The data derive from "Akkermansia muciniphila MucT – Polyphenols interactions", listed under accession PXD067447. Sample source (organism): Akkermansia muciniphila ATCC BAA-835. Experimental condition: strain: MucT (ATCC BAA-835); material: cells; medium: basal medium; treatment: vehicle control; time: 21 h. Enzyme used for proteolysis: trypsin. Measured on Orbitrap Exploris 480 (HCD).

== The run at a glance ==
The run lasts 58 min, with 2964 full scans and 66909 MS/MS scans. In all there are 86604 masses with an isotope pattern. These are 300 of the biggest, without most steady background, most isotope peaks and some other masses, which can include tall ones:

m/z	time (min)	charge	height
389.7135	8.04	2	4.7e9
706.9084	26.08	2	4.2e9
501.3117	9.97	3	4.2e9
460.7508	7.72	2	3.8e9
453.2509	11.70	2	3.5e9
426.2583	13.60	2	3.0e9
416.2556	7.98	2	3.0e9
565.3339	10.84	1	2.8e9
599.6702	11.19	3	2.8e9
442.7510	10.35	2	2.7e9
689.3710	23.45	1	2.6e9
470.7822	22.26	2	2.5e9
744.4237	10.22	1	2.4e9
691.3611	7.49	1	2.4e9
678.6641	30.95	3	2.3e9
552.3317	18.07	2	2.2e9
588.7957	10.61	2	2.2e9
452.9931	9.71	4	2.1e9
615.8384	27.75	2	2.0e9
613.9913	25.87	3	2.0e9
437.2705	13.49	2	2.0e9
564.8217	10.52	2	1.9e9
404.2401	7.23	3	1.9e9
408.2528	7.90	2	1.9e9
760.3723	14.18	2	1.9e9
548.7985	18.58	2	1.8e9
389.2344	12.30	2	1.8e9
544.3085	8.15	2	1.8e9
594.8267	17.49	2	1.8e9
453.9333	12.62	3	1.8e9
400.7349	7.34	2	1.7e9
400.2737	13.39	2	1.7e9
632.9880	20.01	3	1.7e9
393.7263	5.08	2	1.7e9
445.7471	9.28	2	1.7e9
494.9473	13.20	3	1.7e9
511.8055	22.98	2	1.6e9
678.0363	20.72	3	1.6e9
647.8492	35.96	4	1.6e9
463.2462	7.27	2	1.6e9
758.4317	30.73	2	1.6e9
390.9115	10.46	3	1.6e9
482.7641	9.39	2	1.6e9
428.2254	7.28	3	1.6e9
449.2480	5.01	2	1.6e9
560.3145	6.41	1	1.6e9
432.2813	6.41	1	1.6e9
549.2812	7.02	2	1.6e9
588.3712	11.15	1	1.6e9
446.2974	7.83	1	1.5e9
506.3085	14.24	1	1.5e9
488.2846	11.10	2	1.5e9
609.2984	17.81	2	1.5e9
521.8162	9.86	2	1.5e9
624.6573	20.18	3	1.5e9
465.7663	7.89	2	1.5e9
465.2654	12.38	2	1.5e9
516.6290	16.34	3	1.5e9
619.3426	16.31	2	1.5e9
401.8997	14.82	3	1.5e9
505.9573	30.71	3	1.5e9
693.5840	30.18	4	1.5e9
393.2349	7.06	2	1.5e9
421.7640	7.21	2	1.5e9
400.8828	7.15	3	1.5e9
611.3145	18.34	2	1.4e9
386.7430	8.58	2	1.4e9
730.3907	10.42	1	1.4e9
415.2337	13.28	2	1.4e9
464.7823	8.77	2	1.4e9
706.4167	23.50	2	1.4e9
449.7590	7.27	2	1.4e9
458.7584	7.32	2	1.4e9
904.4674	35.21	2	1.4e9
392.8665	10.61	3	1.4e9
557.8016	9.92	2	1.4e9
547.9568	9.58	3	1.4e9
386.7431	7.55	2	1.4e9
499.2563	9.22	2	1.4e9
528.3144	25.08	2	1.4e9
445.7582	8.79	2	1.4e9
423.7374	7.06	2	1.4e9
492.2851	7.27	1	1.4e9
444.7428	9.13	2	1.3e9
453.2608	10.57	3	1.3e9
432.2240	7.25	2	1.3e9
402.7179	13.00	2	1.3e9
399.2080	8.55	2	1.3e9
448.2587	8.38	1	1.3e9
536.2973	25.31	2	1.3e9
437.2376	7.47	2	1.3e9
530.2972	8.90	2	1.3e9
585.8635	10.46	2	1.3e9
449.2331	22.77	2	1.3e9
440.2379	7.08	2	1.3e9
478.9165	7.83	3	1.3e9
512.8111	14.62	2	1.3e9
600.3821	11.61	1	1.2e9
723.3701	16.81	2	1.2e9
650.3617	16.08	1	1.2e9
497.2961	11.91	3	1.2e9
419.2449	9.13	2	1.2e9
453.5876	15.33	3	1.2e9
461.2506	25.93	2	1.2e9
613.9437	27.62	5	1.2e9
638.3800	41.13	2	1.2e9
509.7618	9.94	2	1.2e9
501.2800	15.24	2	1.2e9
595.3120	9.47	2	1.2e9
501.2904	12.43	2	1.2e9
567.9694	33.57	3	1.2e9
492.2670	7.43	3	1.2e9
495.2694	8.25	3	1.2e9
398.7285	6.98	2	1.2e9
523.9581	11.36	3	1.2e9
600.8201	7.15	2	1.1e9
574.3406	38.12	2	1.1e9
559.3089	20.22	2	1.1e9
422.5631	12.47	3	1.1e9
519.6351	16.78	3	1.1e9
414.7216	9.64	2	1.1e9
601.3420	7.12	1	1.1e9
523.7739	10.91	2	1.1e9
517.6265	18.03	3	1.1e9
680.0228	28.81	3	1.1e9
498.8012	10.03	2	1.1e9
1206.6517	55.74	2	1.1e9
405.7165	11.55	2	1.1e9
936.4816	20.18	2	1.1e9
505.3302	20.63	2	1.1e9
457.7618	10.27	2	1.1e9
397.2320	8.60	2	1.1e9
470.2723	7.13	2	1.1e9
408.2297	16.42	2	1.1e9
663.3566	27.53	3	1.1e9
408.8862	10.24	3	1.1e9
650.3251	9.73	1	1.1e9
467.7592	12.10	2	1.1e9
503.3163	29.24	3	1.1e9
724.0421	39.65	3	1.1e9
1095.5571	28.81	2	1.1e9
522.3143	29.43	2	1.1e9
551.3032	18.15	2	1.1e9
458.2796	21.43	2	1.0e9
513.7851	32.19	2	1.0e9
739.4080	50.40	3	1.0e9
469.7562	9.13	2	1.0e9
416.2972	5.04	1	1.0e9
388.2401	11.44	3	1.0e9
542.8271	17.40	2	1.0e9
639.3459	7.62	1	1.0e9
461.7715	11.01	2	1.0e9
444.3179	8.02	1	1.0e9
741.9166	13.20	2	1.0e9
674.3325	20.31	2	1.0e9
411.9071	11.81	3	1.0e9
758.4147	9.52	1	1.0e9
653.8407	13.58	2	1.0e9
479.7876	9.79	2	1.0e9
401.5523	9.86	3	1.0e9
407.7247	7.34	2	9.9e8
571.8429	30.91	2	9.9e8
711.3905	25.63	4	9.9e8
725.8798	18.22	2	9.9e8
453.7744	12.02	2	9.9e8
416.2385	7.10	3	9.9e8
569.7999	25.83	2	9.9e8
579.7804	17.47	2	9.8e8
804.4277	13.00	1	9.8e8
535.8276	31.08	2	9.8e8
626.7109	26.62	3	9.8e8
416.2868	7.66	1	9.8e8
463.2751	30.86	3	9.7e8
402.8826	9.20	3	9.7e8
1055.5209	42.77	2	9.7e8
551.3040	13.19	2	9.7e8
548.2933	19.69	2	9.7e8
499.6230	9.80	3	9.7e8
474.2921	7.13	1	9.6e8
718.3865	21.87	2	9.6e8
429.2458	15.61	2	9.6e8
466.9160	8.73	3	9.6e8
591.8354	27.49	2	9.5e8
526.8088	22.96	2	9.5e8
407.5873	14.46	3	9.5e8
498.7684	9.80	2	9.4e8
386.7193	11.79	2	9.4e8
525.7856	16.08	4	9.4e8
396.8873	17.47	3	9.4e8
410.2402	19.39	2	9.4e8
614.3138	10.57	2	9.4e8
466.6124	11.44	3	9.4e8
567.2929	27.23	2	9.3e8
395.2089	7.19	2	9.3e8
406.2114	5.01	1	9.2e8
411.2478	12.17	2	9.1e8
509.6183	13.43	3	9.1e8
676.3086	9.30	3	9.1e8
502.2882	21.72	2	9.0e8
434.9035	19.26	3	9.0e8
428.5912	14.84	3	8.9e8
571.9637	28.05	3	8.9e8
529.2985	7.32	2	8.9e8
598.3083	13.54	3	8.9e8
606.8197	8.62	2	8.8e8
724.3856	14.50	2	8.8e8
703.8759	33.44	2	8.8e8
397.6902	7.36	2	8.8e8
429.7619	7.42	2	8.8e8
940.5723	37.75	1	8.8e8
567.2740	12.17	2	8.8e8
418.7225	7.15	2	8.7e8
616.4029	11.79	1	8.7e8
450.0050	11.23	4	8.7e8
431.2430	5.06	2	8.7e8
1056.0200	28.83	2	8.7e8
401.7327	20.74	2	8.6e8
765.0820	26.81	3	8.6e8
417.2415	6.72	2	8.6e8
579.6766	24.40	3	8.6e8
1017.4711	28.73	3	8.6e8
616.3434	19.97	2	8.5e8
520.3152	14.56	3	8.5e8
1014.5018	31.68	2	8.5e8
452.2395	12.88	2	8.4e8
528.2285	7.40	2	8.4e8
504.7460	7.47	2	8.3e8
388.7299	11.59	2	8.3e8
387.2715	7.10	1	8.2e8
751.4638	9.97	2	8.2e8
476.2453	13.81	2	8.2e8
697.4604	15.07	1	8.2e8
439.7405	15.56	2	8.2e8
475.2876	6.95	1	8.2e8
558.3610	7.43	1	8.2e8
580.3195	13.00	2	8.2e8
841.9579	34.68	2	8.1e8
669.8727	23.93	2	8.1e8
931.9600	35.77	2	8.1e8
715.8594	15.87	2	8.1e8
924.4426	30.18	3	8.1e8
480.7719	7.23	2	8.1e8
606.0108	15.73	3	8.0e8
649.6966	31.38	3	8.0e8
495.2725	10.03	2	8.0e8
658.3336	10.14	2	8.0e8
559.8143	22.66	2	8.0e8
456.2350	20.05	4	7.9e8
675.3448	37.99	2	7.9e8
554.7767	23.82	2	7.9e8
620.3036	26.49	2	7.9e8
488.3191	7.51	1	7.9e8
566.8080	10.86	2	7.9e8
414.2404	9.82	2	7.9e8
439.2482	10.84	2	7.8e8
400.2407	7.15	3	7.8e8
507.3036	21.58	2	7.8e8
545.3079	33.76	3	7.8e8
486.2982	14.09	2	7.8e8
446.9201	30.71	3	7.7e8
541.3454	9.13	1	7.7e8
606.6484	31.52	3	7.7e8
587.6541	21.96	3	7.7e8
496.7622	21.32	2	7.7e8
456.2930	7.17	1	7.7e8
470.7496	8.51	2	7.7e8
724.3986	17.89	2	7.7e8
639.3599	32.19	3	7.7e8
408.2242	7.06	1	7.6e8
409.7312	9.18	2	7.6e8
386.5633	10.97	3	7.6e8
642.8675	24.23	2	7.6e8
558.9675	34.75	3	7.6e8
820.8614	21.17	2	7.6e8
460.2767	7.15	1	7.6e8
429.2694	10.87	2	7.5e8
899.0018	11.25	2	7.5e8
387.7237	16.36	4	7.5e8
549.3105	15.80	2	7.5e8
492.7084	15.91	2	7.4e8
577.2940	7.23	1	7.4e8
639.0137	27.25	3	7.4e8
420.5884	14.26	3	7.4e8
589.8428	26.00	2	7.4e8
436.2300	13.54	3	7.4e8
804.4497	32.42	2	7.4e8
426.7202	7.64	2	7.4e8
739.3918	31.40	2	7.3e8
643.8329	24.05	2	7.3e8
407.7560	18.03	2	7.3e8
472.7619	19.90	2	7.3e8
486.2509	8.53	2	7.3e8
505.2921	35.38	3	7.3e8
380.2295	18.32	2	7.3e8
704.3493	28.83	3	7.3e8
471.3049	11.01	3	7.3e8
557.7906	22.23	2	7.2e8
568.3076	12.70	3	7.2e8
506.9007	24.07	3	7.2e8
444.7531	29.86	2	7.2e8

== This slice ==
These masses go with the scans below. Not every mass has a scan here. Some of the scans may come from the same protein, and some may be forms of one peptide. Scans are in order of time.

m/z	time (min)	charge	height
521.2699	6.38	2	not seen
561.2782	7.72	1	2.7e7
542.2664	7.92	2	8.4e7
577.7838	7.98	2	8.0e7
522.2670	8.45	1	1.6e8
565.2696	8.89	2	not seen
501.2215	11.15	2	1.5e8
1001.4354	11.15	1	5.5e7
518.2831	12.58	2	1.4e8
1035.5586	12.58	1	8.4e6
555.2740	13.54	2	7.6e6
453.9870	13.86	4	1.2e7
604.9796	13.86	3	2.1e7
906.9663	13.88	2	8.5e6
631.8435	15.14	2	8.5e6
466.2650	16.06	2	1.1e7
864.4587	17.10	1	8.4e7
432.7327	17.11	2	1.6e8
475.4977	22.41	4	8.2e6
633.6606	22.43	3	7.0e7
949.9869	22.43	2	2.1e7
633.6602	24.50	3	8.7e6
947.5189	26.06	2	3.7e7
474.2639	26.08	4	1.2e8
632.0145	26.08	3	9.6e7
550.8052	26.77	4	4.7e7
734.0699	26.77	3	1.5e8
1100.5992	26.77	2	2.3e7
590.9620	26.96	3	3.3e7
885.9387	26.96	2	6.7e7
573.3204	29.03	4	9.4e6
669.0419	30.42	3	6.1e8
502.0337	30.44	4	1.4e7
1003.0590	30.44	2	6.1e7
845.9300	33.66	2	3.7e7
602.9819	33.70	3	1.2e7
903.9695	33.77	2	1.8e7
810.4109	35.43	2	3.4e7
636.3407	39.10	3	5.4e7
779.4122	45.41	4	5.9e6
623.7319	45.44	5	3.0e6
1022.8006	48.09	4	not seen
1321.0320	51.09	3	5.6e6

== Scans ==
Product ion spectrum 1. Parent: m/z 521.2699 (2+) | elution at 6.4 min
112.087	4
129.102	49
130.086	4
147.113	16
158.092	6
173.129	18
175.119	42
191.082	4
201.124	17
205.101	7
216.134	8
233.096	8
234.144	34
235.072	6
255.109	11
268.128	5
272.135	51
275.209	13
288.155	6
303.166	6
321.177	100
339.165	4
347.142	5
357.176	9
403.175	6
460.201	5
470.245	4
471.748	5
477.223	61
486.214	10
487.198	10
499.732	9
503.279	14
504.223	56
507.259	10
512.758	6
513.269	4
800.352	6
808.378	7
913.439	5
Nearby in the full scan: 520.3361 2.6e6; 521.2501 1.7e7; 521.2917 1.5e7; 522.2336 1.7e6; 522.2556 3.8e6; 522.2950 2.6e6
Sequence: KLEHNEGSK
How sure: fairly confident, 90%
Protein: DNA-directed RNA polymerase subunit beta' (rpoC, B2UQY1)
Marked peaks: 129.102 is y1-H2O, 130.086 is y1-NH3, 147.113 is y1, 216.134 is y2-H2O, 234.144 is y2, 403.175 is y4-NH3, 512.758 is precursor-NH3++, 800.352 is y7, 913.439 is y8

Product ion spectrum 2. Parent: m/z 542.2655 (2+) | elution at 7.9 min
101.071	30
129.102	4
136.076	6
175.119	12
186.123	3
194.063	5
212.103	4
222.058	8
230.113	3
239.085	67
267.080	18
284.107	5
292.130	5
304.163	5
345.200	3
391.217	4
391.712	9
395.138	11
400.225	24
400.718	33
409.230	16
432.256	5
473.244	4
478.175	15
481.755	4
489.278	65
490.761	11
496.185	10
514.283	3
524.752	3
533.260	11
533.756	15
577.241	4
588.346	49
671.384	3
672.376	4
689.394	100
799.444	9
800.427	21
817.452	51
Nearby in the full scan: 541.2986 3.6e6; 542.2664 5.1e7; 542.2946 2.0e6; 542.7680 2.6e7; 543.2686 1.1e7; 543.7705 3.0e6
Sequence: CYQTVGKER
How sure: confident, 99%
Protein: DNA-directed RNA polymerase subunit beta' (rpoC, B2UQY1)
Marked peaks: 101.071 is Q immonium, 136.076 is Y immonium, 175.119 is y1, 186.123 is int GK, 212.103 is int QT-H2O, 230.113 is int QT, 239.085 is a2, 267.080 is b2, 292.130 is int YQ, 304.163 is y2, 345.200 is y6++, 395.138 is b3, 400.225 is y7-H2O++, 400.718 is y7-NH3++, 409.230 is y7++, 432.256 is y3, 478.175 is b4-H2O, 481.755 is y8-H2O++, 489.278 is y4, 490.761 is y8++, 496.185 is b4, 533.260 is precursor-H2O++, 533.756 is precursor-NH3++, 577.241 is b5-H2O, 588.346 is y5, 671.384 is y6-H2O, 689.394 is y6, 799.444 is y7-H2O, 800.427 is y7-NH3, 817.452 is y7

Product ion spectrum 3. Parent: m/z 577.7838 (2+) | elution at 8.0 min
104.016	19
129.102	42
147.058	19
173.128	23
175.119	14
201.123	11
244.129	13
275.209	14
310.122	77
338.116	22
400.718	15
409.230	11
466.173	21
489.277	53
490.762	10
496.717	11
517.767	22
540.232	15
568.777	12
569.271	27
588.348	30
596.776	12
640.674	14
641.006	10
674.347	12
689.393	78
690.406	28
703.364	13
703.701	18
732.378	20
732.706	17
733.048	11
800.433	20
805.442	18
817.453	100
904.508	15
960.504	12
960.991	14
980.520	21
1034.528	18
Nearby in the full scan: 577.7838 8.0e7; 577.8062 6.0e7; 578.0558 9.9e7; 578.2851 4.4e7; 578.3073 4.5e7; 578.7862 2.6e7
Compared with scan 2, this peptide measures about 71.04 Da heavier. Shared peaks include that scan's y1, y4, y5, y6, y7, y7++ and y8++. Shifted by that mass: scan 2's b2 to 338.116, b3 to 466.173.
Sequence: C[Propionamide]YQTVGKER
How sure: fairly confident, 90%
Protein: DNA-directed RNA polymerase subunit beta' (rpoC, B2UQY1)
Marked peaks: 147.058 is a1, 173.128 is int TV-CO, 175.119 is y1, 201.123 is int TV, 310.122 is a2, 338.116 is b2, 400.718 is y7-NH3++, 409.230 is y7++, 466.173 is b3, 489.277 is y4, 490.762 is y8++, 568.777 is precursor-H2O++, 569.271 is precursor-NH3++, 588.348 is y5, 689.393 is y6, 800.433 is y7-NH3, 817.453 is y7, 980.520 is y8

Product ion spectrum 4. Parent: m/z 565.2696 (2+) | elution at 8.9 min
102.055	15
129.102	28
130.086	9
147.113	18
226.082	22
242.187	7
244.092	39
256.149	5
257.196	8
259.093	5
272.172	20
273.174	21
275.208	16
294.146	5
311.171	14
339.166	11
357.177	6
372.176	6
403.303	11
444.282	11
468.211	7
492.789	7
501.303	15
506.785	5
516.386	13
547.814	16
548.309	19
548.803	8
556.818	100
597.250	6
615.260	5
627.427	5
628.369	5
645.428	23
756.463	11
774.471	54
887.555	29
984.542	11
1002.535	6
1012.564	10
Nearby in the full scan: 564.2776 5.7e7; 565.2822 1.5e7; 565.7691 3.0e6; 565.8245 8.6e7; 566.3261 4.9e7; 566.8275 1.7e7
Sequence: TADSGYMTRK
How sure: tentative, 60%
Protein: DNA-directed RNA polymerase subunit beta' (rpoC, B2UQY1), if the peptide is right
Marked peaks: 129.102 is y1-H2O, 130.086 is y1-NH3, 147.113 is y1
Another precursor seems to contribute: ENIEELKKK (2+), giving 244.092 is b2, 275.208 is y2, 357.177 is b3, 403.303 is y3, 516.386 is y4, 615.260 is b5, 645.428 is y5, 774.471 is y6, 887.555 is y7, 984.542 is b8

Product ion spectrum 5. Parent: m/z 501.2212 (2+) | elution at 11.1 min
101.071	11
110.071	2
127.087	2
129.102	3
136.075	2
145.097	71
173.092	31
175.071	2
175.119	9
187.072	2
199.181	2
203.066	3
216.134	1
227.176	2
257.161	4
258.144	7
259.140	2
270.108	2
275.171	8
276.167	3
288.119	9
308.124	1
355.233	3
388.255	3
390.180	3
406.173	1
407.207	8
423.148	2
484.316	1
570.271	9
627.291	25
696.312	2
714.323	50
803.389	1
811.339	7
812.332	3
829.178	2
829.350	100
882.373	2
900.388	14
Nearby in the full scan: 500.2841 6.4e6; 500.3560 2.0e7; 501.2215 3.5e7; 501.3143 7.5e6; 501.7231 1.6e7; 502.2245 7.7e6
Sequence: TADSGYMTR
How sure: confident, 99%
Protein: DNA-directed RNA polymerase subunit beta' (rpoC, B2UQY1)
Marked peaks: 136.075 is Y immonium, 145.097 is a2, 173.092 is b2, 175.071 is int DS-CO, 175.119 is y1, 187.072 is int AD, 203.066 is int DS, 259.140 is y2-NH3, 270.108 is b3-H2O, 276.167 is y2, 288.119 is b3, 308.124 is int SGY, 390.180 is y3-NH3, 406.173 is y7-H2O++, 407.207 is y3, 423.148 is int DSGY, 570.271 is y4, 627.291 is y5, 696.312 is y6-H2O, 714.323 is y6, 811.339 is y7-H2O, 812.332 is y7-NH3, 829.350 is y7, 882.373 is y8-H2O, 900.388 is y8

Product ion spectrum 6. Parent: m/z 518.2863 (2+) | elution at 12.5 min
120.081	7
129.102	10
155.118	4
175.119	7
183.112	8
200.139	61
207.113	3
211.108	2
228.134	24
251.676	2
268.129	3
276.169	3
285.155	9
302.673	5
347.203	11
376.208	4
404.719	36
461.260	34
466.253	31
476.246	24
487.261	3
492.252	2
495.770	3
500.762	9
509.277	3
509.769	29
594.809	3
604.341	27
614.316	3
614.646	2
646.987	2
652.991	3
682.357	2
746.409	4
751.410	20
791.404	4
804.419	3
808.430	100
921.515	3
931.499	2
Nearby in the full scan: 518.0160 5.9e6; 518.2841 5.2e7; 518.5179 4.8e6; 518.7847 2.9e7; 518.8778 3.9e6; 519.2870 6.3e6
Sequence: NLGFKEATR
How sure: fairly confident, 90%
Protein: DNA-directed RNA polymerase subunit beta' (rpoC, B2UQY1)
Marked peaks: 120.081 is F immonium, 175.119 is y1, 200.139 is a2, 211.108 is b2-NH3, 228.134 is b2, 268.129 is b3-NH3, 276.169 is y2, 285.155 is b3, 302.673 is y5++, 347.203 is y3, 376.208 is y6++, 404.719 is y7++, 461.260 is y8++, 476.246 is y4, 509.277 is precursor-H2O++, 509.769 is precursor-NH3++, 604.341 is y5, 751.410 is y6, 791.404 is y7-NH3, 808.430 is y7, 921.515 is y8

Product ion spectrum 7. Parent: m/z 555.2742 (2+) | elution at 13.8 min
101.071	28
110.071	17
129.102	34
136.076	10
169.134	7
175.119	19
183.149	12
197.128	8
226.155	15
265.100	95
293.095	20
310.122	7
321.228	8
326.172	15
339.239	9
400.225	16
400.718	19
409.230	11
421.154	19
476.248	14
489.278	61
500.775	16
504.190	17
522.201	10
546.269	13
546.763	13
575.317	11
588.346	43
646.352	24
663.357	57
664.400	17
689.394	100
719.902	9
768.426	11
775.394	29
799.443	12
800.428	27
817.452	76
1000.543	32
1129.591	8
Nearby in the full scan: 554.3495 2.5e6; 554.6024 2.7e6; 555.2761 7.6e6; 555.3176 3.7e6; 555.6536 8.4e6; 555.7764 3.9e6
Relative to scan 2, the neutral mass is about 26.02 Da heavier. Shared peaks include that scan's y1, y4, y5, y6, y7 and y7++. Shifted by that mass: that scan's b2 to 293.095, b3 to 421.154, b4 to 522.201.
Sequence: [Delta:H(2)C(2)]-CYQTVGKER
How sure: fairly confident, 85%
Protein: DNA-directed RNA polymerase subunit beta' (rpoC, B2UQY1)
Marked peaks: 101.071 is Q immonium, 136.076 is Y immonium, 175.119 is y1, 265.100 is a2, 293.095 is b2, 400.225 is y7-H2O++, 400.718 is y7-NH3++, 409.230 is y7++, 421.154 is b3, 489.278 is y4, 504.190 is b4-H2O, 522.201 is b4, 546.269 is precursor-H2O++, 546.763 is precursor-NH3++, 588.346 is y5, 689.394 is y6, 799.443 is y7-H2O, 800.428 is y7-NH3, 817.452 is y7

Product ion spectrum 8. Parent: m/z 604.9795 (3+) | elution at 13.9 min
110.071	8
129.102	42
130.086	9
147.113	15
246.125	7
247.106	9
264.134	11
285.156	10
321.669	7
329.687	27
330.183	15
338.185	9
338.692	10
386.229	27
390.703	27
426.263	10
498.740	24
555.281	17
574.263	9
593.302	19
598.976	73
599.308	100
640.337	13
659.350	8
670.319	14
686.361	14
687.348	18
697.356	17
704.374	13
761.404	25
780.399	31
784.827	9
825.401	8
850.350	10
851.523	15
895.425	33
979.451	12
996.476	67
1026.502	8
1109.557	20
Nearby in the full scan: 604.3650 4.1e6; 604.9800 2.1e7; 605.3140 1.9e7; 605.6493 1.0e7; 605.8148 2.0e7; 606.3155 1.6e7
Sequence: QYKNGIITDGERYQK
How sure: confident, 99%
Protein: DNA-directed RNA polymerase subunit beta' (rpoC, B2UQY1)
Marked peaks: 129.102 is y1-H2O, 130.086 is y1-NH3, 147.113 is y1, 264.134 is a2, 285.156 is int NGI, 390.703 is y6++, 498.740 is y8++, 555.281 is y9++, 574.263 is b5-NH3, 598.976 is precursor-H2O+++, 599.308 is precursor-NH3+++, 640.337 is y11++, 686.361 is b6-H2O, 687.348 is b6-NH3, 697.356 is y12++, 704.374 is b6, 761.404 is y13++, 780.399 is y6, 825.401 is b14-NH3++, 895.425 is y7, 979.451 is y8-NH3, 996.476 is y8, 1109.557 is y9

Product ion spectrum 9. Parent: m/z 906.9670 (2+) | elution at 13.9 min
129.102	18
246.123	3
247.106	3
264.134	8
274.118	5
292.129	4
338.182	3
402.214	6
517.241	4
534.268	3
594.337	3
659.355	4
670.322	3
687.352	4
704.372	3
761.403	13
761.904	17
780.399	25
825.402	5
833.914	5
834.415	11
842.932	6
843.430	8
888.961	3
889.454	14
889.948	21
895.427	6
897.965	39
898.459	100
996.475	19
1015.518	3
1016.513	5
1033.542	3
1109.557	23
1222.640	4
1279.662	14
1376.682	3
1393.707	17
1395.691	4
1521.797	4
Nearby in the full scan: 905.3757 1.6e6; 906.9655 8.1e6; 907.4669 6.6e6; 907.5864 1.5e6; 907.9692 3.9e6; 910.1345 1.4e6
Same neutral mass as scan 8, at another charge and at about the same time. Shared peaks include that scan's b6, y6, y7, y8, y9 and y13++.
Sequence: QYKNGIITDGERYQK
How sure: confident, 99%
Protein: DNA-directed RNA polymerase subunit beta' (rpoC, B2UQY1)
Marked peaks: 129.102 is y1-H2O, 264.134 is a2, 274.118 is b2-H2O, 292.129 is b2, 402.214 is b3-H2O, 517.241 is b4-NH3, 534.268 is b4, 594.337 is y4, 687.352 is b6-NH3, 704.372 is b6, 761.403 is y13++, 761.904 is y13++ 13C, 780.399 is y6, 825.402 is b14-NH3++, 833.914 is b14++, 834.415 is y14-NH3++, 842.932 is y14++, 843.430 is y14++ 13C, 895.427 is y7, 897.965 is precursor-H2O++, 898.459 is precursor-NH3++, 996.475 is y8, 1015.518 is b9-H2O, 1016.513 is b9-NH3, 1109.557 is y9, 1222.640 is y10, 1279.662 is y11, 1376.682 is y12-NH3, 1393.707 is y12, 1521.797 is y13

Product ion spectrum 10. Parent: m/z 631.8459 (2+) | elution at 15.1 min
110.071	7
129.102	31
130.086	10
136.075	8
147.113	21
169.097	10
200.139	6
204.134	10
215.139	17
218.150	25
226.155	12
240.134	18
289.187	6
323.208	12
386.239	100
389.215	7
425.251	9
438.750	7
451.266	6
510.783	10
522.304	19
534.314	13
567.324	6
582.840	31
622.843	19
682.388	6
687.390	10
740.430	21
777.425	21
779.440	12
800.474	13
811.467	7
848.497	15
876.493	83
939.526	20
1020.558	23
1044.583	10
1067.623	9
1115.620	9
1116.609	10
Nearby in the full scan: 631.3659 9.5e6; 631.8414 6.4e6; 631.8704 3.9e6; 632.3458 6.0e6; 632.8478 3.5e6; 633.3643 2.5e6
Sequence: ELGYINRNVGK
How sure: confident, 99%
Protein: DNA-directed RNA polymerase subunit beta' (rpoC, B2UQY1)
Marked peaks: 129.102 is y1-H2O, 130.086 is y1-NH3, 136.075 is Y immonium, 147.113 is y1, 204.134 is y2, 215.139 is a2, 510.783 is y9++, 567.324 is y10++, 622.843 is precursor-H2O++, 687.390 is y6, 800.474 is y7, 1020.558 is y9, 1116.609 is y10-NH3

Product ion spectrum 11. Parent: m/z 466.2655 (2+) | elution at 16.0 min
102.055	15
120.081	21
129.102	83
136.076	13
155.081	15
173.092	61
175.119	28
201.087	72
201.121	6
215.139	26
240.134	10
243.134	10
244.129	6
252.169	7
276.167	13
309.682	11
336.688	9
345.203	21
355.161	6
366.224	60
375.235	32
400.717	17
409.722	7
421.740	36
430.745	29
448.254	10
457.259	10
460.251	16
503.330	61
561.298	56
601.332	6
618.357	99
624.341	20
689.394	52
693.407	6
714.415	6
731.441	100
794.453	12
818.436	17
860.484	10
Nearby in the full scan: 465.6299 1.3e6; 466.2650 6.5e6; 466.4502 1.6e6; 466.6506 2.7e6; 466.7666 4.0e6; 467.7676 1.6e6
Sequence: AELDKVTR
How sure: confident, 99%
Protein: DNA-directed RNA polymerase subunit beta' (rpoC, B2UQY1)
Marked peaks: 102.055 is E immonium, 173.092 is a2, 175.119 is y1, 201.087 is b2, 201.121 is int VT, 215.139 is int EL-CO, 243.134 is int EL, 244.129 is int DK, 252.169 is y4++, 276.167 is y2, 309.682 is y5++, 366.224 is y6++, 375.235 is y3, 421.740 is y7-H2O++, 430.745 is y7++, 457.259 is precursor-H2O++, 503.330 is y4, 601.332 is y5-NH3, 618.357 is y5, 714.415 is y6-NH3, 731.441 is y6, 860.484 is y7

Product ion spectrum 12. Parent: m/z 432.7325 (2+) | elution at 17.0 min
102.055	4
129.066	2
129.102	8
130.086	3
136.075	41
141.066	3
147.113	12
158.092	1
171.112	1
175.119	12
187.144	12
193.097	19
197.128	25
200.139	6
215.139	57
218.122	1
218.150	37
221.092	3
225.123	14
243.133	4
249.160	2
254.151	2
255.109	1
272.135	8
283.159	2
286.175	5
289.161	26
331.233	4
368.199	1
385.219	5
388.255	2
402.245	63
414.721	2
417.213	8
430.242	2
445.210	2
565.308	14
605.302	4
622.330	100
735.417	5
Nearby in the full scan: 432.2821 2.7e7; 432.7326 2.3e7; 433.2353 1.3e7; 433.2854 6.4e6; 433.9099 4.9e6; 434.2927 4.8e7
Against scan 10, the neutral mass is about 398.23 Da lighter. Shifted by that mass: that scan's y6 to 289.161 (y2 here), y7 to 402.245 (y3 here), y9 to 622.330 (y5 here).
Sequence: ELGYINR
How sure: confident, 98%
Protein: DNA-directed RNA polymerase subunit beta' (rpoC, B2UQY1)
Marked peaks: 102.055 is a1, 136.075 is Y immonium, 158.092 is y1-NH3, 171.112 is int LG, 175.119 is y1, 193.097 is int GY-CO, 215.139 is a2, 221.092 is int GY, 225.123 is b2-H2O, 243.133 is b2, 272.135 is y2-NH3, 283.159 is y4++, 289.161 is y2, 385.219 is y3-NH3, 402.245 is y3, 445.210 is b4-H2O, 565.308 is y4, 605.302 is y5-NH3, 622.330 is y5, 735.417 is y6

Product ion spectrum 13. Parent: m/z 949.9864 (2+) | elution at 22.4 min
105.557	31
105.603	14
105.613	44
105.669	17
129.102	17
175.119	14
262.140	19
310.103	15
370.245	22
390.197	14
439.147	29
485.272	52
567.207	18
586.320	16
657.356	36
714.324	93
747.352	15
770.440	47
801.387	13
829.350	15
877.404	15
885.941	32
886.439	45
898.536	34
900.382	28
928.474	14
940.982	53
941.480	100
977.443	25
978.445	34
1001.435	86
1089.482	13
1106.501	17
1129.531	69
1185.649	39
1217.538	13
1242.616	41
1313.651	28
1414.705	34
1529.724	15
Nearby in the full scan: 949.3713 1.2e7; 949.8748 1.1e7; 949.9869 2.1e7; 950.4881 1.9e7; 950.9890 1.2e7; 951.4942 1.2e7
Relative to scan 5, the neutral mass is about 897.53 Da heavier. The peaks in common include that scan's y1, y6, y7 and y8. Shifted by that mass: scan 5's b3 to 1185.649 (b12 here).
Sequence: KGLADTALKTADSGYMTR
How sure: confident, 99%
Protein: DNA-directed RNA polymerase subunit beta' (rpoC, B2UQY1)
Marked peaks: 175.119 is y1, 370.245 is b4, 485.272 is b5, 586.320 is b6, 657.356 is b7, 714.324 is y6, 770.440 is b8, 829.350 is y7, 885.941 is y17++, 886.439 is y17++ 13C, 898.536 is b9, 900.382 is y8, 940.982 is precursor-H2O++, 941.480 is precursor-NH3++, 1001.435 is y9, 1129.531 is y10, 1185.649 is b12, 1242.616 is y11, 1313.651 is y12, 1414.705 is y13, 1529.724 is y14

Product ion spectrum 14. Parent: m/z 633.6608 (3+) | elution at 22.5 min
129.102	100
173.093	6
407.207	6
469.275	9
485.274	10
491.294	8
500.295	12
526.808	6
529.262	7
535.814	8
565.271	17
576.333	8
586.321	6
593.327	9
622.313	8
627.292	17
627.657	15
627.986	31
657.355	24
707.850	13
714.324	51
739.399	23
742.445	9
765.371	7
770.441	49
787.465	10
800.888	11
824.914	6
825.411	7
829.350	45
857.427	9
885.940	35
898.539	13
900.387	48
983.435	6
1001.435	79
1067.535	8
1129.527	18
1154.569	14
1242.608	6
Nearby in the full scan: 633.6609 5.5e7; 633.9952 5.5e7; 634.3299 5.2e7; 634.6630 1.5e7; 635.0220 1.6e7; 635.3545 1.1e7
The same neutral mass as scan 13, at another charge and at about the same time. Recurring here: that scan's b9, y6, y7, y8, y9, y10, y11 and y17++.
Sequence: KGLADTALKTADSGYMTR
How sure: confident, 99%
Protein: DNA-directed RNA polymerase subunit beta' (rpoC, B2UQY1)
Marked peaks: 173.093 is int TA, 407.207 is y3, 485.274 is b5, 491.294 is b10-H2O++, 500.295 is b10++, 526.808 is b11-H2O++, 535.814 is b11++, 565.271 is y10++, 586.321 is b6, 593.327 is b12++, 627.292 is y5, 627.657 is precursor-H2O+++, 627.986 is precursor-NH3+++, 657.355 is b7, 707.850 is y13++, 714.324 is y6, 742.445 is a8, 765.371 is y14++, 770.441 is b8, 800.888 is y15++, 829.350 is y7, 857.427 is y16++, 885.940 is y17++, 898.539 is b9, 900.387 is y8, 983.435 is y9-H2O, 1001.435 is y9, 1129.527 is y10, 1242.608 is y11
Another precursor seems to contribute: ISDNVYTQLSK (2+), giving 529.262 is b5, 576.333 is y5, 739.399 is y6, 1067.535 is y9, 1154.569 is y10

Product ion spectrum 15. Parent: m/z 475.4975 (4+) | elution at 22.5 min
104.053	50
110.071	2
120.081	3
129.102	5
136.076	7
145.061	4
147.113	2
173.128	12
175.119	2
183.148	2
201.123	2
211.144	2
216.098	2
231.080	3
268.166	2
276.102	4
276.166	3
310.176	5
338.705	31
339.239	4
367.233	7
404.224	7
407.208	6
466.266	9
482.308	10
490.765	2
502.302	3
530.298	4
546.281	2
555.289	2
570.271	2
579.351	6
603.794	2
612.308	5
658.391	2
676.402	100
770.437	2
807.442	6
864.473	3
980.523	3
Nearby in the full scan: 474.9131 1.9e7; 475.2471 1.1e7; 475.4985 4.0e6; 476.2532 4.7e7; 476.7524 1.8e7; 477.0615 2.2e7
Relative to scan 5, this peptide measures about 897.53 Da heavier. The peaks in common include that scan's y1, y2, y3 and y4.
Sequence: KGLADTALKTADSGYMTR
How sure: fairly confident, 90%
Protein: DNA-directed RNA polymerase subunit beta' (rpoC, B2UQY1)
Marked peaks: 104.053 is M immonium, 136.076 is Y immonium, 175.119 is y1, 276.166 is y2, 407.208 is y3, 570.271 is y4, 770.437 is b8
Another precursor seems to contribute: SGMPLGVYK (2+), giving 145.061 is b2, 147.113 is y1, 276.102 is b3, 310.176 is y2, 466.266 is y4, 579.351 is y5, 676.402 is y6, 807.442 is y7

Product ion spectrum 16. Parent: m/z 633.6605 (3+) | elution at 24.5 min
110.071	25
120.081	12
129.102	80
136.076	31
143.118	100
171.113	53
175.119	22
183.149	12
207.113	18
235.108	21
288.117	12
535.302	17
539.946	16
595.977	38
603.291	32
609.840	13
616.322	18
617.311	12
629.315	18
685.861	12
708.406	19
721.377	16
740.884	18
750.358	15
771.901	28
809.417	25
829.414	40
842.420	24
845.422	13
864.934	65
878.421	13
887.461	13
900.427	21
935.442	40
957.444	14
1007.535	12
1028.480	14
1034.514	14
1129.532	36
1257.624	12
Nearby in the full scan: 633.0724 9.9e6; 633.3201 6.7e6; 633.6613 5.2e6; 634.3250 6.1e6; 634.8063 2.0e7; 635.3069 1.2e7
Sequence: GLADTALKTADSGYMTRK
How sure: confident, 99%
Protein: DNA-directed RNA polymerase subunit beta' (rpoC, B2UQY1)
Marked peaks: 129.102 is y1-H2O, 136.076 is Y immonium, 143.118 is a2, 171.113 is b2, 288.117 is int ADT, 535.302 is y4, 629.315 is y11++, 685.861 is y12++, 721.377 is y13++, 771.901 is y14++, 829.414 is y15++, 842.420 is y7, 864.934 is y16++, 957.444 is y8, 1028.480 is y9, 1129.532 is y10, 1257.624 is y11

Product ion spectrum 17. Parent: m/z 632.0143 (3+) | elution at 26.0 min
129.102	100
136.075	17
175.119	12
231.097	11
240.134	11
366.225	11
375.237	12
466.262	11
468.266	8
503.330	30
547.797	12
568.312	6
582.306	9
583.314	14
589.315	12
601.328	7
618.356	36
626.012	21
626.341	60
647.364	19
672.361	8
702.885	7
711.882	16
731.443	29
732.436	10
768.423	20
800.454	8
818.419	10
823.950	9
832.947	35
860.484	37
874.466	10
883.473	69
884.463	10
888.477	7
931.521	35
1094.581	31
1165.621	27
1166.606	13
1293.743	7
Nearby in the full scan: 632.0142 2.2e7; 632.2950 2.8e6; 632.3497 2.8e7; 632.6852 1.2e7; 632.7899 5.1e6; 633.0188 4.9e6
Against scan 11, the neutral mass is about 962.50 Da heavier. The peaks in common include that scan's y1, y3, y4, y5, y6, y6++ and y7.
Sequence: KTEIEKAYAELDKVTR
How sure: confident, 99%
Protein: DNA-directed RNA polymerase subunit beta' (rpoC, B2UQY1)
Marked peaks: 136.075 is Y immonium, 175.119 is y1, 231.097 is int TE, 366.225 is y6++, 375.237 is y3, 466.262 is y8++, 503.330 is y4, 547.797 is y9++, 582.306 is b10++, 583.314 is y10++, 589.315 is y15+++, 601.328 is b5, 618.356 is y5, 626.012 is precursor-H2O+++, 626.341 is precursor-NH3+++, 647.364 is y11++, 702.885 is y12-H2O++, 711.882 is y12++, 731.443 is y6, 768.423 is y13++, 800.454 is b7, 823.950 is y14-H2O++, 832.947 is y14++, 860.484 is y7, 874.466 is y15-H2O++, 883.473 is y15++, 931.521 is y8, 1094.581 is y9, 1165.621 is y10

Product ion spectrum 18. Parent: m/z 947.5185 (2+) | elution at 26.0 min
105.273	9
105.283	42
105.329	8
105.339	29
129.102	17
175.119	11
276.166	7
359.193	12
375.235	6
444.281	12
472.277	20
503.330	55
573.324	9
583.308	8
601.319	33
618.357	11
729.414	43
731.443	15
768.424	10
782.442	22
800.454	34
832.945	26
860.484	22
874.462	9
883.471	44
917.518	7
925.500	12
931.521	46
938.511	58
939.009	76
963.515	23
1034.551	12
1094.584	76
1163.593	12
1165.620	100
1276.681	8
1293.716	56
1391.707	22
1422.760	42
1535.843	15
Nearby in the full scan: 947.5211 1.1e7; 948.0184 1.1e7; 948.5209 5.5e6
Same neutral mass as scan 17, in a different charge state and at about the same time. The peaks in common include scan 17's y7, y8, y9, y10, y10++, y13++, y14++ and y15++.
Sequence: KTEIEKAYAELDKVTR
How sure: confident, 99%
Protein: DNA-directed RNA polymerase subunit beta' (rpoC, B2UQY1)
Marked peaks: 175.119 is y1, 276.166 is y2, 359.193 is b3, 375.235 is y3, 444.281 is a4, 472.277 is b4, 503.330 is y4, 573.324 is a5, 583.308 is y10++, 601.319 is b5, 618.357 is y5, 729.414 is b6, 731.443 is y6, 768.424 is y13++, 782.442 is b7-H2O, 800.454 is b7, 832.945 is y14++, 860.484 is y7, 874.462 is y15-H2O++, 883.471 is y15++, 931.521 is y8, 938.511 is precursor-H2O++, 939.009 is precursor-NH3++, 963.515 is b8, 1034.551 is b9, 1094.584 is y9, 1163.593 is b10, 1165.620 is y10, 1276.681 is b11, 1293.716 is y11, 1391.707 is b12, 1422.760 is y12, 1535.843 is y13

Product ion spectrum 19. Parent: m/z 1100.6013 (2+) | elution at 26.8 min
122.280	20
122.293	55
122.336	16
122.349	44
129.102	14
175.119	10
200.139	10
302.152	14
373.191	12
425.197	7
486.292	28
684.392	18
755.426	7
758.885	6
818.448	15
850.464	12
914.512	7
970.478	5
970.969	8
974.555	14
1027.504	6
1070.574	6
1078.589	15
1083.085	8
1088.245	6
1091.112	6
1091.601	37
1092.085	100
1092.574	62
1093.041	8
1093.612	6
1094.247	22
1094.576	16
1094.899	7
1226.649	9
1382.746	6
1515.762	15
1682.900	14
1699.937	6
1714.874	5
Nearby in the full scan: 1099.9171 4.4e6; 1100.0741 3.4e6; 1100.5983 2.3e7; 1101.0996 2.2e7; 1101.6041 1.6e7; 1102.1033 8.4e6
Sequence: GLMAKPSGEIIERPITANFR
How sure: fairly confident, 90%
Protein: DNA-directed RNA polymerase subunit beta' (rpoC, B2UQY1)
Marked peaks: 175.119 is y1, 302.152 is b3, 373.191 is b4, 818.448 is y7, 850.464 is y15++, 914.512 is y16++, 974.555 is y8, 1091.601 is precursor-H2O++, 1092.085 is precursor-NH3++, 1226.649 is b12, 1382.746 is b13, 1682.900 is y15-NH3, 1699.937 is y15

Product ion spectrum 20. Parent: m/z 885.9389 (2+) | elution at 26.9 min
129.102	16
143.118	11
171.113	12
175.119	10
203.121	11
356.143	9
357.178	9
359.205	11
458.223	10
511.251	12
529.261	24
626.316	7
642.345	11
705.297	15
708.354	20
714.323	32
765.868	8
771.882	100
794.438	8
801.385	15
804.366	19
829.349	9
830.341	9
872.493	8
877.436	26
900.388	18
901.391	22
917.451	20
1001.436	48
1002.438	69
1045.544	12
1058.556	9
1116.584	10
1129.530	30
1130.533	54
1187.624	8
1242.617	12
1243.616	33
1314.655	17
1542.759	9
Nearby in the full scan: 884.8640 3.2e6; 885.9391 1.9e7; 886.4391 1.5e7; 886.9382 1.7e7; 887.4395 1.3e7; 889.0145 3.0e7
Against scan 13, the neutral mass is about 128.10 Da lighter. Shared peaks include scan 13's y1, y6, y7, y8, y9, y10 and y11. Shifted by that mass: scan 13's b5 to 357.178 (b4 here), b6 to 458.223 (b5 here), b7 to 529.261 (b6 here), b8 to 642.345 (b7 here).
Sequence: GLADTALKTADSGYMTR
How sure: confident, 99%
Protein: DNA-directed RNA polymerase subunit beta' (rpoC, B2UQY1)
Marked peaks: 143.118 is a2, 171.113 is b2, 175.119 is y1, 357.178 is b4, 458.223 is b5, 511.251 is b6-H2O, 529.261 is b6, 642.345 is b7, 714.323 is y6, 829.349 is y7, 900.388 is y8, 1001.436 is y9, 1129.530 is y10, 1242.617 is y11

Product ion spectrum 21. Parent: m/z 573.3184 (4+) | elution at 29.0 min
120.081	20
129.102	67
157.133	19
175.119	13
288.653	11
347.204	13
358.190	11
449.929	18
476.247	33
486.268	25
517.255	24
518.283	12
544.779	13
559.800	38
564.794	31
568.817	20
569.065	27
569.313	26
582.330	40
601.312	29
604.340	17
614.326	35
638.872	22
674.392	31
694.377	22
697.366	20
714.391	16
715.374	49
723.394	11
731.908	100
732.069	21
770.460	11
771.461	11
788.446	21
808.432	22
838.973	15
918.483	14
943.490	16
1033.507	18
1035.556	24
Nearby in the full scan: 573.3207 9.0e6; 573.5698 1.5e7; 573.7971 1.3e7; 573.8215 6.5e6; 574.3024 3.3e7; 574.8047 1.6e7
Relative to scan 6, the neutral mass is about 1254.69 Da heavier. The peaks in common include scan 6's y1, y3, y4, y5 and y7.
Sequence: ERTVQTLDALKNLGFKEATR
How sure: confident, 99%
Protein: DNA-directed RNA polymerase subunit beta' (rpoC, B2UQY1)
Marked peaks: 120.081 is F immonium, 175.119 is y1, 347.204 is y3, 358.190 is b6++, 449.929 is y12+++, 476.247 is y4, 486.268 is b4, 518.283 is y9++, 568.817 is precursor-H2O++++, 569.065 is precursor-NH3++++, 569.313 is precursor-NH3++++ 13C, 582.330 is y10++, 604.340 is y5, 614.326 is b5, 638.872 is y11++, 674.392 is y12++, 697.366 is b6-H2O, 715.374 is b6, 723.394 is y13-NH3++, 731.908 is y13++, 788.446 is y14++, 808.432 is y7, 838.973 is y15++, 943.490 is b8, 1035.556 is y9

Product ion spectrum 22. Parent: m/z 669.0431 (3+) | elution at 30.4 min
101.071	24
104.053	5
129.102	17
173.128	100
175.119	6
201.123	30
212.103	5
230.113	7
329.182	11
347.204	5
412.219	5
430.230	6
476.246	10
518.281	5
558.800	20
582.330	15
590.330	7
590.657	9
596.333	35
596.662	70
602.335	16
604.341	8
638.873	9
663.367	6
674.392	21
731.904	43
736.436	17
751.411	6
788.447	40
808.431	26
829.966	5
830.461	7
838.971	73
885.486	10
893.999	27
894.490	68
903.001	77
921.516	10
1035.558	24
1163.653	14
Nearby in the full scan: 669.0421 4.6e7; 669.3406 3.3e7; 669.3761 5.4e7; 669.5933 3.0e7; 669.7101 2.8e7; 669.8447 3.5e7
Compared with scan 21, the neutral mass is about 285.14 Da lighter. Recurring here: scan 21's y9, y9++, y10++, y11++, y12++, y13++, y14++ and y15++. Shifted by that mass: scan 21's b5 to 329.182 (b3 here), b6 to 430.230 (b4 here).
Sequence: TVQTLDALKNLGFKEATR
How sure: confident, 99%
Protein: DNA-directed RNA polymerase subunit beta' (rpoC, B2UQY1)
Marked peaks: 101.071 is Q immonium, 173.128 is a2, 175.119 is y1, 201.123 is b2, 230.113 is y4-NH3++, 329.182 is b3, 347.204 is y3, 412.219 is b4-H2O, 430.230 is b4, 476.246 is y4, 518.281 is y9++, 582.330 is y10++, 602.335 is y16+++, 604.341 is y5, 638.873 is y11++, 663.367 is precursor-NH3+++, 674.392 is y12++, 731.904 is y13++, 751.411 is y6, 788.447 is y14++, 808.431 is y7, 829.966 is b15++, 830.461 is y15-NH3++, 838.971 is y15++, 893.999 is y16-H2O++, 894.490 is y16-NH3++, 903.001 is y16++, 921.516 is y8, 1035.558 is y9, 1163.653 is y10

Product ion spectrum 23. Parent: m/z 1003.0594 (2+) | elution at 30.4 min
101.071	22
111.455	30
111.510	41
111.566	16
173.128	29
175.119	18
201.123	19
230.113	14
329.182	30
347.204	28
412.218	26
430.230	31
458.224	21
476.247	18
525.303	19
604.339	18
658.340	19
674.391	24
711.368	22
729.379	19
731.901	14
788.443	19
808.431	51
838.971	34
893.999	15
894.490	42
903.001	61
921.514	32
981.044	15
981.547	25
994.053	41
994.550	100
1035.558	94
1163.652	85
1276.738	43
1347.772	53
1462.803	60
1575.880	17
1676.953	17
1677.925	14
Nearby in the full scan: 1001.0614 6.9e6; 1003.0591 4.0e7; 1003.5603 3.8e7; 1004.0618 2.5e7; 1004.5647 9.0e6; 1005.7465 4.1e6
Same neutral mass as scan 22, in a different charge state and at about the same time. Shared peaks include that scan's y8, y9, y10, y12++, y13++, y14++, y15++ and y16++.
Sequence: TVQTLDALKNLGFKEATR
How sure: confident, 99%
Protein: DNA-directed RNA polymerase subunit beta' (rpoC, B2UQY1)
Marked peaks: 101.071 is Q immonium, 173.128 is a2, 175.119 is y1, 201.123 is b2, 230.113 is int QT, 329.182 is b3, 347.204 is y3, 412.218 is b4-H2O, 430.230 is b4, 458.224 is int QTLD, 476.247 is y4, 525.303 is b5-H2O, 604.339 is y5, 658.340 is b6, 674.391 is y12++, 711.368 is b7-H2O, 729.379 is b7, 731.901 is y13++, 788.443 is y14++, 808.431 is y7, 838.971 is y15++, 893.999 is y16-H2O++, 894.490 is y16-NH3++, 903.001 is y16++, 921.514 is y8, 994.053 is precursor-H2O++, 994.550 is precursor-NH3++, 1035.558 is y9, 1163.652 is y10, 1276.738 is y11, 1347.772 is y12, 1462.803 is y13, 1575.880 is y14

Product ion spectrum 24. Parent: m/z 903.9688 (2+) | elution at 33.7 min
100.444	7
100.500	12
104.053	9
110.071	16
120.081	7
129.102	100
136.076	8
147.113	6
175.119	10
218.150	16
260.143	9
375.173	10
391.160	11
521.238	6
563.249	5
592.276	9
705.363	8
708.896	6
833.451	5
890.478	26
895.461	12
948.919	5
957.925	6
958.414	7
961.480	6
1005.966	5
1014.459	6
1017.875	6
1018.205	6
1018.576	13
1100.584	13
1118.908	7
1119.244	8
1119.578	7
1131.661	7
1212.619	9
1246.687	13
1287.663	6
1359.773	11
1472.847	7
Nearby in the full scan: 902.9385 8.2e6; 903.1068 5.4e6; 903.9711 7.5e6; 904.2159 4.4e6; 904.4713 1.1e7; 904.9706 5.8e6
Sequence: FNEIWPRELGYINR
How sure: tentative, 60%
Protein: DNA-directed RNA polymerase subunit beta' (rpoC, B2UQY1), if the peptide is right
Marked peaks: 120.081 is F immonium, 136.076 is Y immonium, 175.119 is y1, 391.160 is b3, 708.896 is y11++, 895.461 is precursor-NH3++, 1100.584 is y9-NH3

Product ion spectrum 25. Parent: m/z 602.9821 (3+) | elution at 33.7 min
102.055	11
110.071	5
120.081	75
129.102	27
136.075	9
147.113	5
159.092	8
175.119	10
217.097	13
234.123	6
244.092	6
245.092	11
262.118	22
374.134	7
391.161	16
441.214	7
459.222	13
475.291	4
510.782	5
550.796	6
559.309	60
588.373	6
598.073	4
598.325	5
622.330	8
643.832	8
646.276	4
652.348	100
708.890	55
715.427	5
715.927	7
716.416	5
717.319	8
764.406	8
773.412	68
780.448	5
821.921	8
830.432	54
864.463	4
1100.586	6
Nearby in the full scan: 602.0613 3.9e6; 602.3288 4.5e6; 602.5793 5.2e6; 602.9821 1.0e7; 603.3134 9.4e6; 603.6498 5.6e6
Sequence: FNEIWPRELGYINR
How sure: confident, 99%
Protein: DNA-directed RNA polymerase subunit beta' (rpoC, B2UQY1)
Marked peaks: 102.055 is E immonium, 120.081 is F immonium, 136.075 is Y immonium, 159.092 is W immonium, 175.119 is y1, 234.123 is a2, 244.092 is int NE, 245.092 is b2-NH3, 262.118 is b2, 374.134 is b3-NH3, 391.161 is b3, 510.782 is y8++, 550.796 is y9-NH3++, 559.309 is y9++, 622.330 is y5, 643.832 is y10-NH3++, 652.348 is y10++, 708.890 is y11++, 764.406 is y12-H2O++, 773.412 is y12++, 821.921 is y13-NH3++, 830.432 is y13++, 864.463 is y7, 1100.586 is y9-NH3

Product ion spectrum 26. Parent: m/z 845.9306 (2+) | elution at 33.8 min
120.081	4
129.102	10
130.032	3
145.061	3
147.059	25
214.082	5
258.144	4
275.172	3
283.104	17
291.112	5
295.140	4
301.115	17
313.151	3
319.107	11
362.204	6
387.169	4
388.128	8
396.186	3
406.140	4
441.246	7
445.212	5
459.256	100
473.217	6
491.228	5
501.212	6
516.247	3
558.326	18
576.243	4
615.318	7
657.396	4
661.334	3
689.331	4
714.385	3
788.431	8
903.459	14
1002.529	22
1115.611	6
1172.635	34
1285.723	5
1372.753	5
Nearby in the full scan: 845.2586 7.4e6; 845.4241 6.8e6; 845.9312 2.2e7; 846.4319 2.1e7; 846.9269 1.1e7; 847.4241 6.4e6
Sequence: SGC[Propionamide]SIGIVDMVVPSQK
How sure: fairly confident, 90%
Protein: DNA-directed RNA polymerase subunit beta' (rpoC, B2UQY1)
Marked peaks: 129.102 is y1-H2O, 145.061 is b2, 258.144 is y2-NH3, 275.172 is y2, 291.112 is a3, 295.140 is int PSQ-H2O, 313.151 is int PSQ, 319.107 is b3, 362.204 is y3, 388.128 is b4-H2O, 406.140 is b4, 441.246 is y4-H2O, 445.212 is int VDMV, 459.256 is y4, 501.212 is b5-H2O, 558.326 is y5, 576.243 is b6, 657.396 is y6, 661.334 is a7, 689.331 is b7, 788.431 is y7, 903.459 is y8, 1002.529 is y9, 1115.611 is y10, 1172.635 is y11, 1285.723 is y12, 1372.753 is y13

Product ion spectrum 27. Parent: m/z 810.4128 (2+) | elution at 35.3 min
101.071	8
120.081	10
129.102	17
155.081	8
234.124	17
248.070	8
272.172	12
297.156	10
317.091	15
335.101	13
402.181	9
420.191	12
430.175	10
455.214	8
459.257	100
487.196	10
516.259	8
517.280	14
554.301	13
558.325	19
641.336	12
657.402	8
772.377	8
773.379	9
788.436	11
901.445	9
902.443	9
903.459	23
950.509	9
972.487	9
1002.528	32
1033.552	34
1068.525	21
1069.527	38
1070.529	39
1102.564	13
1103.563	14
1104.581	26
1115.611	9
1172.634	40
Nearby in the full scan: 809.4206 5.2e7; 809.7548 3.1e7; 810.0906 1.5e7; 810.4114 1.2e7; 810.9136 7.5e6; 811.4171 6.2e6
Relative to scan 26, the neutral mass is about 71.04 Da lighter. Shared peaks include that scan's y4, y5, y7, y8, y9, y10 and y11. Moved by the same mass: scan 26's b3 to 248.070, b4 to 335.101.
Sequence: SGCSIGIVDMVVPSQK
How sure: confident, 99%
Protein: DNA-directed RNA polymerase subunit beta' (rpoC, B2UQY1)
Marked peaks: 101.071 is Q immonium, 129.102 is y1-H2O, 248.070 is b3, 317.091 is b4-H2O, 335.101 is b4, 430.175 is b5-H2O, 459.257 is y4, 487.196 is b6-H2O, 558.325 is y5, 788.436 is y7, 903.459 is y8, 1002.528 is y9, 1115.611 is y10, 1172.634 is y11

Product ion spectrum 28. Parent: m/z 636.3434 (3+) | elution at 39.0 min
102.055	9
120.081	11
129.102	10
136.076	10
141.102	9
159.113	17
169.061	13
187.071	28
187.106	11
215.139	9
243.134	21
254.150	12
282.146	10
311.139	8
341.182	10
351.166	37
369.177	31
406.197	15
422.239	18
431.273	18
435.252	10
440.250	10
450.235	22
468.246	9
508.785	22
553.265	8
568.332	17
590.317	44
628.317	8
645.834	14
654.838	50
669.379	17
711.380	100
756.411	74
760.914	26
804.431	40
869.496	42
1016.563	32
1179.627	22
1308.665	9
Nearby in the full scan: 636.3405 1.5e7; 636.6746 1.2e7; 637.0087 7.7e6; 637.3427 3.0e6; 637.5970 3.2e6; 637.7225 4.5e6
Sequence: EGLSVLEYFISTHGARK
How sure: fairly confident, 90%
Protein: DNA-directed RNA polymerase subunit beta' (rpoC, B2UQY1)
Marked peaks: 102.055 is a1, 120.081 is F immonium, 129.102 is y1-H2O, 136.076 is Y immonium, 159.113 is int SV-CO, 169.061 is b2-H2O, 187.071 is b2, 187.106 is int SV, 215.139 is int LE-CO, 243.134 is int LE, 282.146 is b3-H2O, 311.139 is int YF, 369.177 is b4-H2O, 406.197 is int LEY, 431.273 is y4, 435.252 is y8++, 468.246 is b5-H2O, 508.785 is y9++, 553.265 is int LEYF, 568.332 is y5, 590.317 is y10++, 645.834 is y11-H2O++, 654.838 is y11++, 669.379 is y6, 711.380 is y12++, 756.411 is y7, 760.914 is y13++, 804.431 is y14++, 869.496 is y8, 1016.563 is y9, 1179.627 is y10, 1308.665 is y11

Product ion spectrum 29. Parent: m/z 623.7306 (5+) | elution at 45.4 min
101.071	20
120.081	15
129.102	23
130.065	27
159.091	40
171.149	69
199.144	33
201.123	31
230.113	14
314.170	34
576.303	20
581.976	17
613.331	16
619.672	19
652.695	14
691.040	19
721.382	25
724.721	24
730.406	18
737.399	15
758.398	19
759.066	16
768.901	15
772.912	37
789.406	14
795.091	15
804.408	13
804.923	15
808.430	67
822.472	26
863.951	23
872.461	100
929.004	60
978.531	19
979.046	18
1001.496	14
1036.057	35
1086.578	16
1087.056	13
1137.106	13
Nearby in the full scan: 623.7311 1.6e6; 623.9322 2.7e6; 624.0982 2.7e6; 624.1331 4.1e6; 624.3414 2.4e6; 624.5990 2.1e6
Sequence: VVDIWTQTTDVIQAALYRKLEHNEGSK
How sure: fairly confident, 90%
Protein: DNA-directed RNA polymerase subunit beta' (rpoC, B2UQY1)
Marked peaks: 101.071 is Q immonium, 129.102 is y1-H2O, 159.091 is W immonium, 171.149 is a2, 199.144 is b2, 230.113 is int TQ, 314.170 is b3, 581.976 is y15+++, 613.331 is b5, 619.672 is y16+++, 652.695 is y17+++, 691.040 is y18+++, 724.721 is y19+++, 737.399 is y12++, 758.398 is y20+++, 772.912 is y13++, 808.430 is y14++, 863.951 is y15-NH3++, 872.461 is y15++, 929.004 is y16++, 978.531 is y17++, 1036.057 is y18++, 1086.578 is y19++, 1137.106 is y20++

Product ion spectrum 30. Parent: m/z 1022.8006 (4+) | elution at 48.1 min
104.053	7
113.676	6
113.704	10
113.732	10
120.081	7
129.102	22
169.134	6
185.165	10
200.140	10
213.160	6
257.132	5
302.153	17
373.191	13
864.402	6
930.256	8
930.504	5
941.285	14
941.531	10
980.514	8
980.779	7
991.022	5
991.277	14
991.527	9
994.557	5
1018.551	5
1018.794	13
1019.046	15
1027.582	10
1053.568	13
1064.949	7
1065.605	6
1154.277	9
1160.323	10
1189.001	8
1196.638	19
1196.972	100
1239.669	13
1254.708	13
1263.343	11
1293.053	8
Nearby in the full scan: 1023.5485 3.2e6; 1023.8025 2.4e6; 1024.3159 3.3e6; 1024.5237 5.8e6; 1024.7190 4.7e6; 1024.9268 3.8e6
Sequence: GLMAKPSGEIIERPITANFREGLSVLEYFISTHGARK
How sure: tentative, 60%
Protein: DNA-directed RNA polymerase subunit beta' (rpoC, B2UQY1), if the peptide is right
Marked peaks: 104.053 is M immonium, 120.081 is F immonium, 129.102 is y1-H2O, 302.153 is b3, 373.191 is b4, 1018.551 is precursor-NH3++++, 1018.794 is precursor-NH3++++ 13C, 1019.046 is precursor-NH3++++ 13C2, 1196.638 is y32+++, 1239.669 is y22-H2O++

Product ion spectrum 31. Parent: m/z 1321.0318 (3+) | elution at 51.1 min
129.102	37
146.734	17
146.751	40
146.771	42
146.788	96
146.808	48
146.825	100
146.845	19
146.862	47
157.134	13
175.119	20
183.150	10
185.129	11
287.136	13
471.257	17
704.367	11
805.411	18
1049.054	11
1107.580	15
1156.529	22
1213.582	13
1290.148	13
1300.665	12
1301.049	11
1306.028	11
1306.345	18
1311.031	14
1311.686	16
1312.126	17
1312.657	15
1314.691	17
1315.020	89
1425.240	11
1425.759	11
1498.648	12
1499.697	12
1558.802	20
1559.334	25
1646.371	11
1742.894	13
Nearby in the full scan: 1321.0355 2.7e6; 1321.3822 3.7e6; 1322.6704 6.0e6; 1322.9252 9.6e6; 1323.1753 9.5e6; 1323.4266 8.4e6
Sequence: GLMAKPSGEIIERPITANFREGLSVLEYFISTHGAR at M+1
How sure: tentative, 45%
Lower-ranked matches: GLMAKPSGEIIERPITAN[Deamidated]FREGLSVLEYFISTHGAR [doubtful, 15%]
Protein: DNA-directed RNA polymerase subunit beta' (rpoC, B2UQY1), if the peptide is right
Marked peaks for the first candidate: 175.119 is y1, 1314.691 is precursor-H2O+++, 1315.020 is precursor-NH3+++

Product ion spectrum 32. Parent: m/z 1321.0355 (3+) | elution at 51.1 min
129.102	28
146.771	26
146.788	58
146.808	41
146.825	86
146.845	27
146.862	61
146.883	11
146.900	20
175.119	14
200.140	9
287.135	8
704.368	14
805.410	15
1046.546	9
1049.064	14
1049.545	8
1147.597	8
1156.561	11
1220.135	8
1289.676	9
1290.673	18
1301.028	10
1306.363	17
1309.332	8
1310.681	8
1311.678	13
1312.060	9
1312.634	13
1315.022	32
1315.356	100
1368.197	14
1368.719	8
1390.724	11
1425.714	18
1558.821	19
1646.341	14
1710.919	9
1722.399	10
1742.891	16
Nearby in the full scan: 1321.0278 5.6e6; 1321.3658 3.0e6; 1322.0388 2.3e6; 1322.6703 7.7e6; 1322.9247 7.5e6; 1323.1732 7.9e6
Sequence: GLMAKPSGEIIERPITANFREGLSVLEYFISTHGAR at M+1
How sure: tentative, 40%
Protein: DNA-directed RNA polymerase subunit beta' (rpoC, B2UQY1), if the peptide is right
Marked peaks: 175.119 is y1, 1147.597 is b21-NH3++, 1289.676 is y23++, 1315.022 is precursor-NH3+++, 1315.356 is precursor-NH3+++ 13C

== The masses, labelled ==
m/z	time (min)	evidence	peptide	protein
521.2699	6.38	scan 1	KLEHNEGSK	rpoC
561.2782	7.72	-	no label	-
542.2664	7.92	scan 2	CYQTVGKER	rpoC
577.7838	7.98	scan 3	C[Propionamide]YQTVGKER	rpoC
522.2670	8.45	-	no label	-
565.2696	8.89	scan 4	TADSGYMTRK (uncertain)	rpoC, if the peptide is right
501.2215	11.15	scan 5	TADSGYMTR	rpoC
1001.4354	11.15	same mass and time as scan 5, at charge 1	TADSGYMTR	rpoC
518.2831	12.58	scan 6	NLGFKEATR	rpoC
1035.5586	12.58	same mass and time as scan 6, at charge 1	NLGFKEATR	rpoC
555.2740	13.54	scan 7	[Delta:H(2)C(2)]-CYQTVGKER	rpoC
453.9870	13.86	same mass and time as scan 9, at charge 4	QYKNGIITDGERYQK	rpoC
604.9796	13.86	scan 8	QYKNGIITDGERYQK	rpoC
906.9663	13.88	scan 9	QYKNGIITDGERYQK	rpoC
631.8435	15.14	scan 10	ELGYINRNVGK	rpoC
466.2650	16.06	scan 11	AELDKVTR	rpoC
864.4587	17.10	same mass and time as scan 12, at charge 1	ELGYINR	rpoC
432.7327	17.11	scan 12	ELGYINR	rpoC
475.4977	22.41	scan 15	KGLADTALKTADSGYMTR	rpoC
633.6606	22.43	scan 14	KGLADTALKTADSGYMTR	rpoC
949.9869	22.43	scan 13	KGLADTALKTADSGYMTR	rpoC
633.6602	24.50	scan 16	GLADTALKTADSGYMTRK	rpoC
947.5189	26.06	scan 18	KTEIEKAYAELDKVTR	rpoC
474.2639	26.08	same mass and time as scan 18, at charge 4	KTEIEKAYAELDKVTR	rpoC
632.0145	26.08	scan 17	KTEIEKAYAELDKVTR	rpoC
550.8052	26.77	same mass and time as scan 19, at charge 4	GLMAKPSGEIIERPITANFR	rpoC
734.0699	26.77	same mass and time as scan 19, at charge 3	GLMAKPSGEIIERPITANFR	rpoC
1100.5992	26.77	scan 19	GLMAKPSGEIIERPITANFR	rpoC
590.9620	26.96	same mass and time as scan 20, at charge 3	GLADTALKTADSGYMTR	rpoC
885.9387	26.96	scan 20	GLADTALKTADSGYMTR	rpoC
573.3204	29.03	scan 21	ERTVQTLDALKNLGFKEATR	rpoC
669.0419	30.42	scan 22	TVQTLDALKNLGFKEATR	rpoC
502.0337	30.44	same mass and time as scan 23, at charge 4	TVQTLDALKNLGFKEATR	rpoC
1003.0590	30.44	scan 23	TVQTLDALKNLGFKEATR	rpoC
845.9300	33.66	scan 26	SGC[Propionamide]SIGIVDMVVPSQK	rpoC
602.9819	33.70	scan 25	FNEIWPRELGYINR	rpoC
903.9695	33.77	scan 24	FNEIWPRELGYINR (uncertain)	rpoC, if the peptide is right
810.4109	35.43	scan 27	SGCSIGIVDMVVPSQK	rpoC
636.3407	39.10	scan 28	EGLSVLEYFISTHGARK	rpoC
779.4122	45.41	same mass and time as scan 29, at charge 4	VVDIWTQTTDVIQAALYRKLEHNEGSK	rpoC
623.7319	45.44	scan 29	VVDIWTQTTDVIQAALYRKLEHNEGSK	rpoC
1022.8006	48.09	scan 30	GLMAKPSGEIIERPITANFREGLSVLEYFISTHGARK (uncertain)	rpoC, if the peptide is right
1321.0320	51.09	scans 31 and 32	GLMAKPSGEIIERPITANFREGLSVLEYFISTHGAR at M+1 (only a guess)	rpoC, if the peptide is right

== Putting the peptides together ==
- Scans 1, 2, 3, 5, 6, 7, 8, 9, 10, 11, 12, 13, 14, 15, 16, 17, 18, 19, 20, 21, 22, 23, 25, 26, 27, 28 and 29: 19 peptides of DNA-directed RNA polymerase subunit beta' (rpoC, B2UQY1). These scans cover residues 592-609, 619-719 and 747-801 of its 1398 residues. Scans 4, 24, 30, 31 and 32 may belong here too.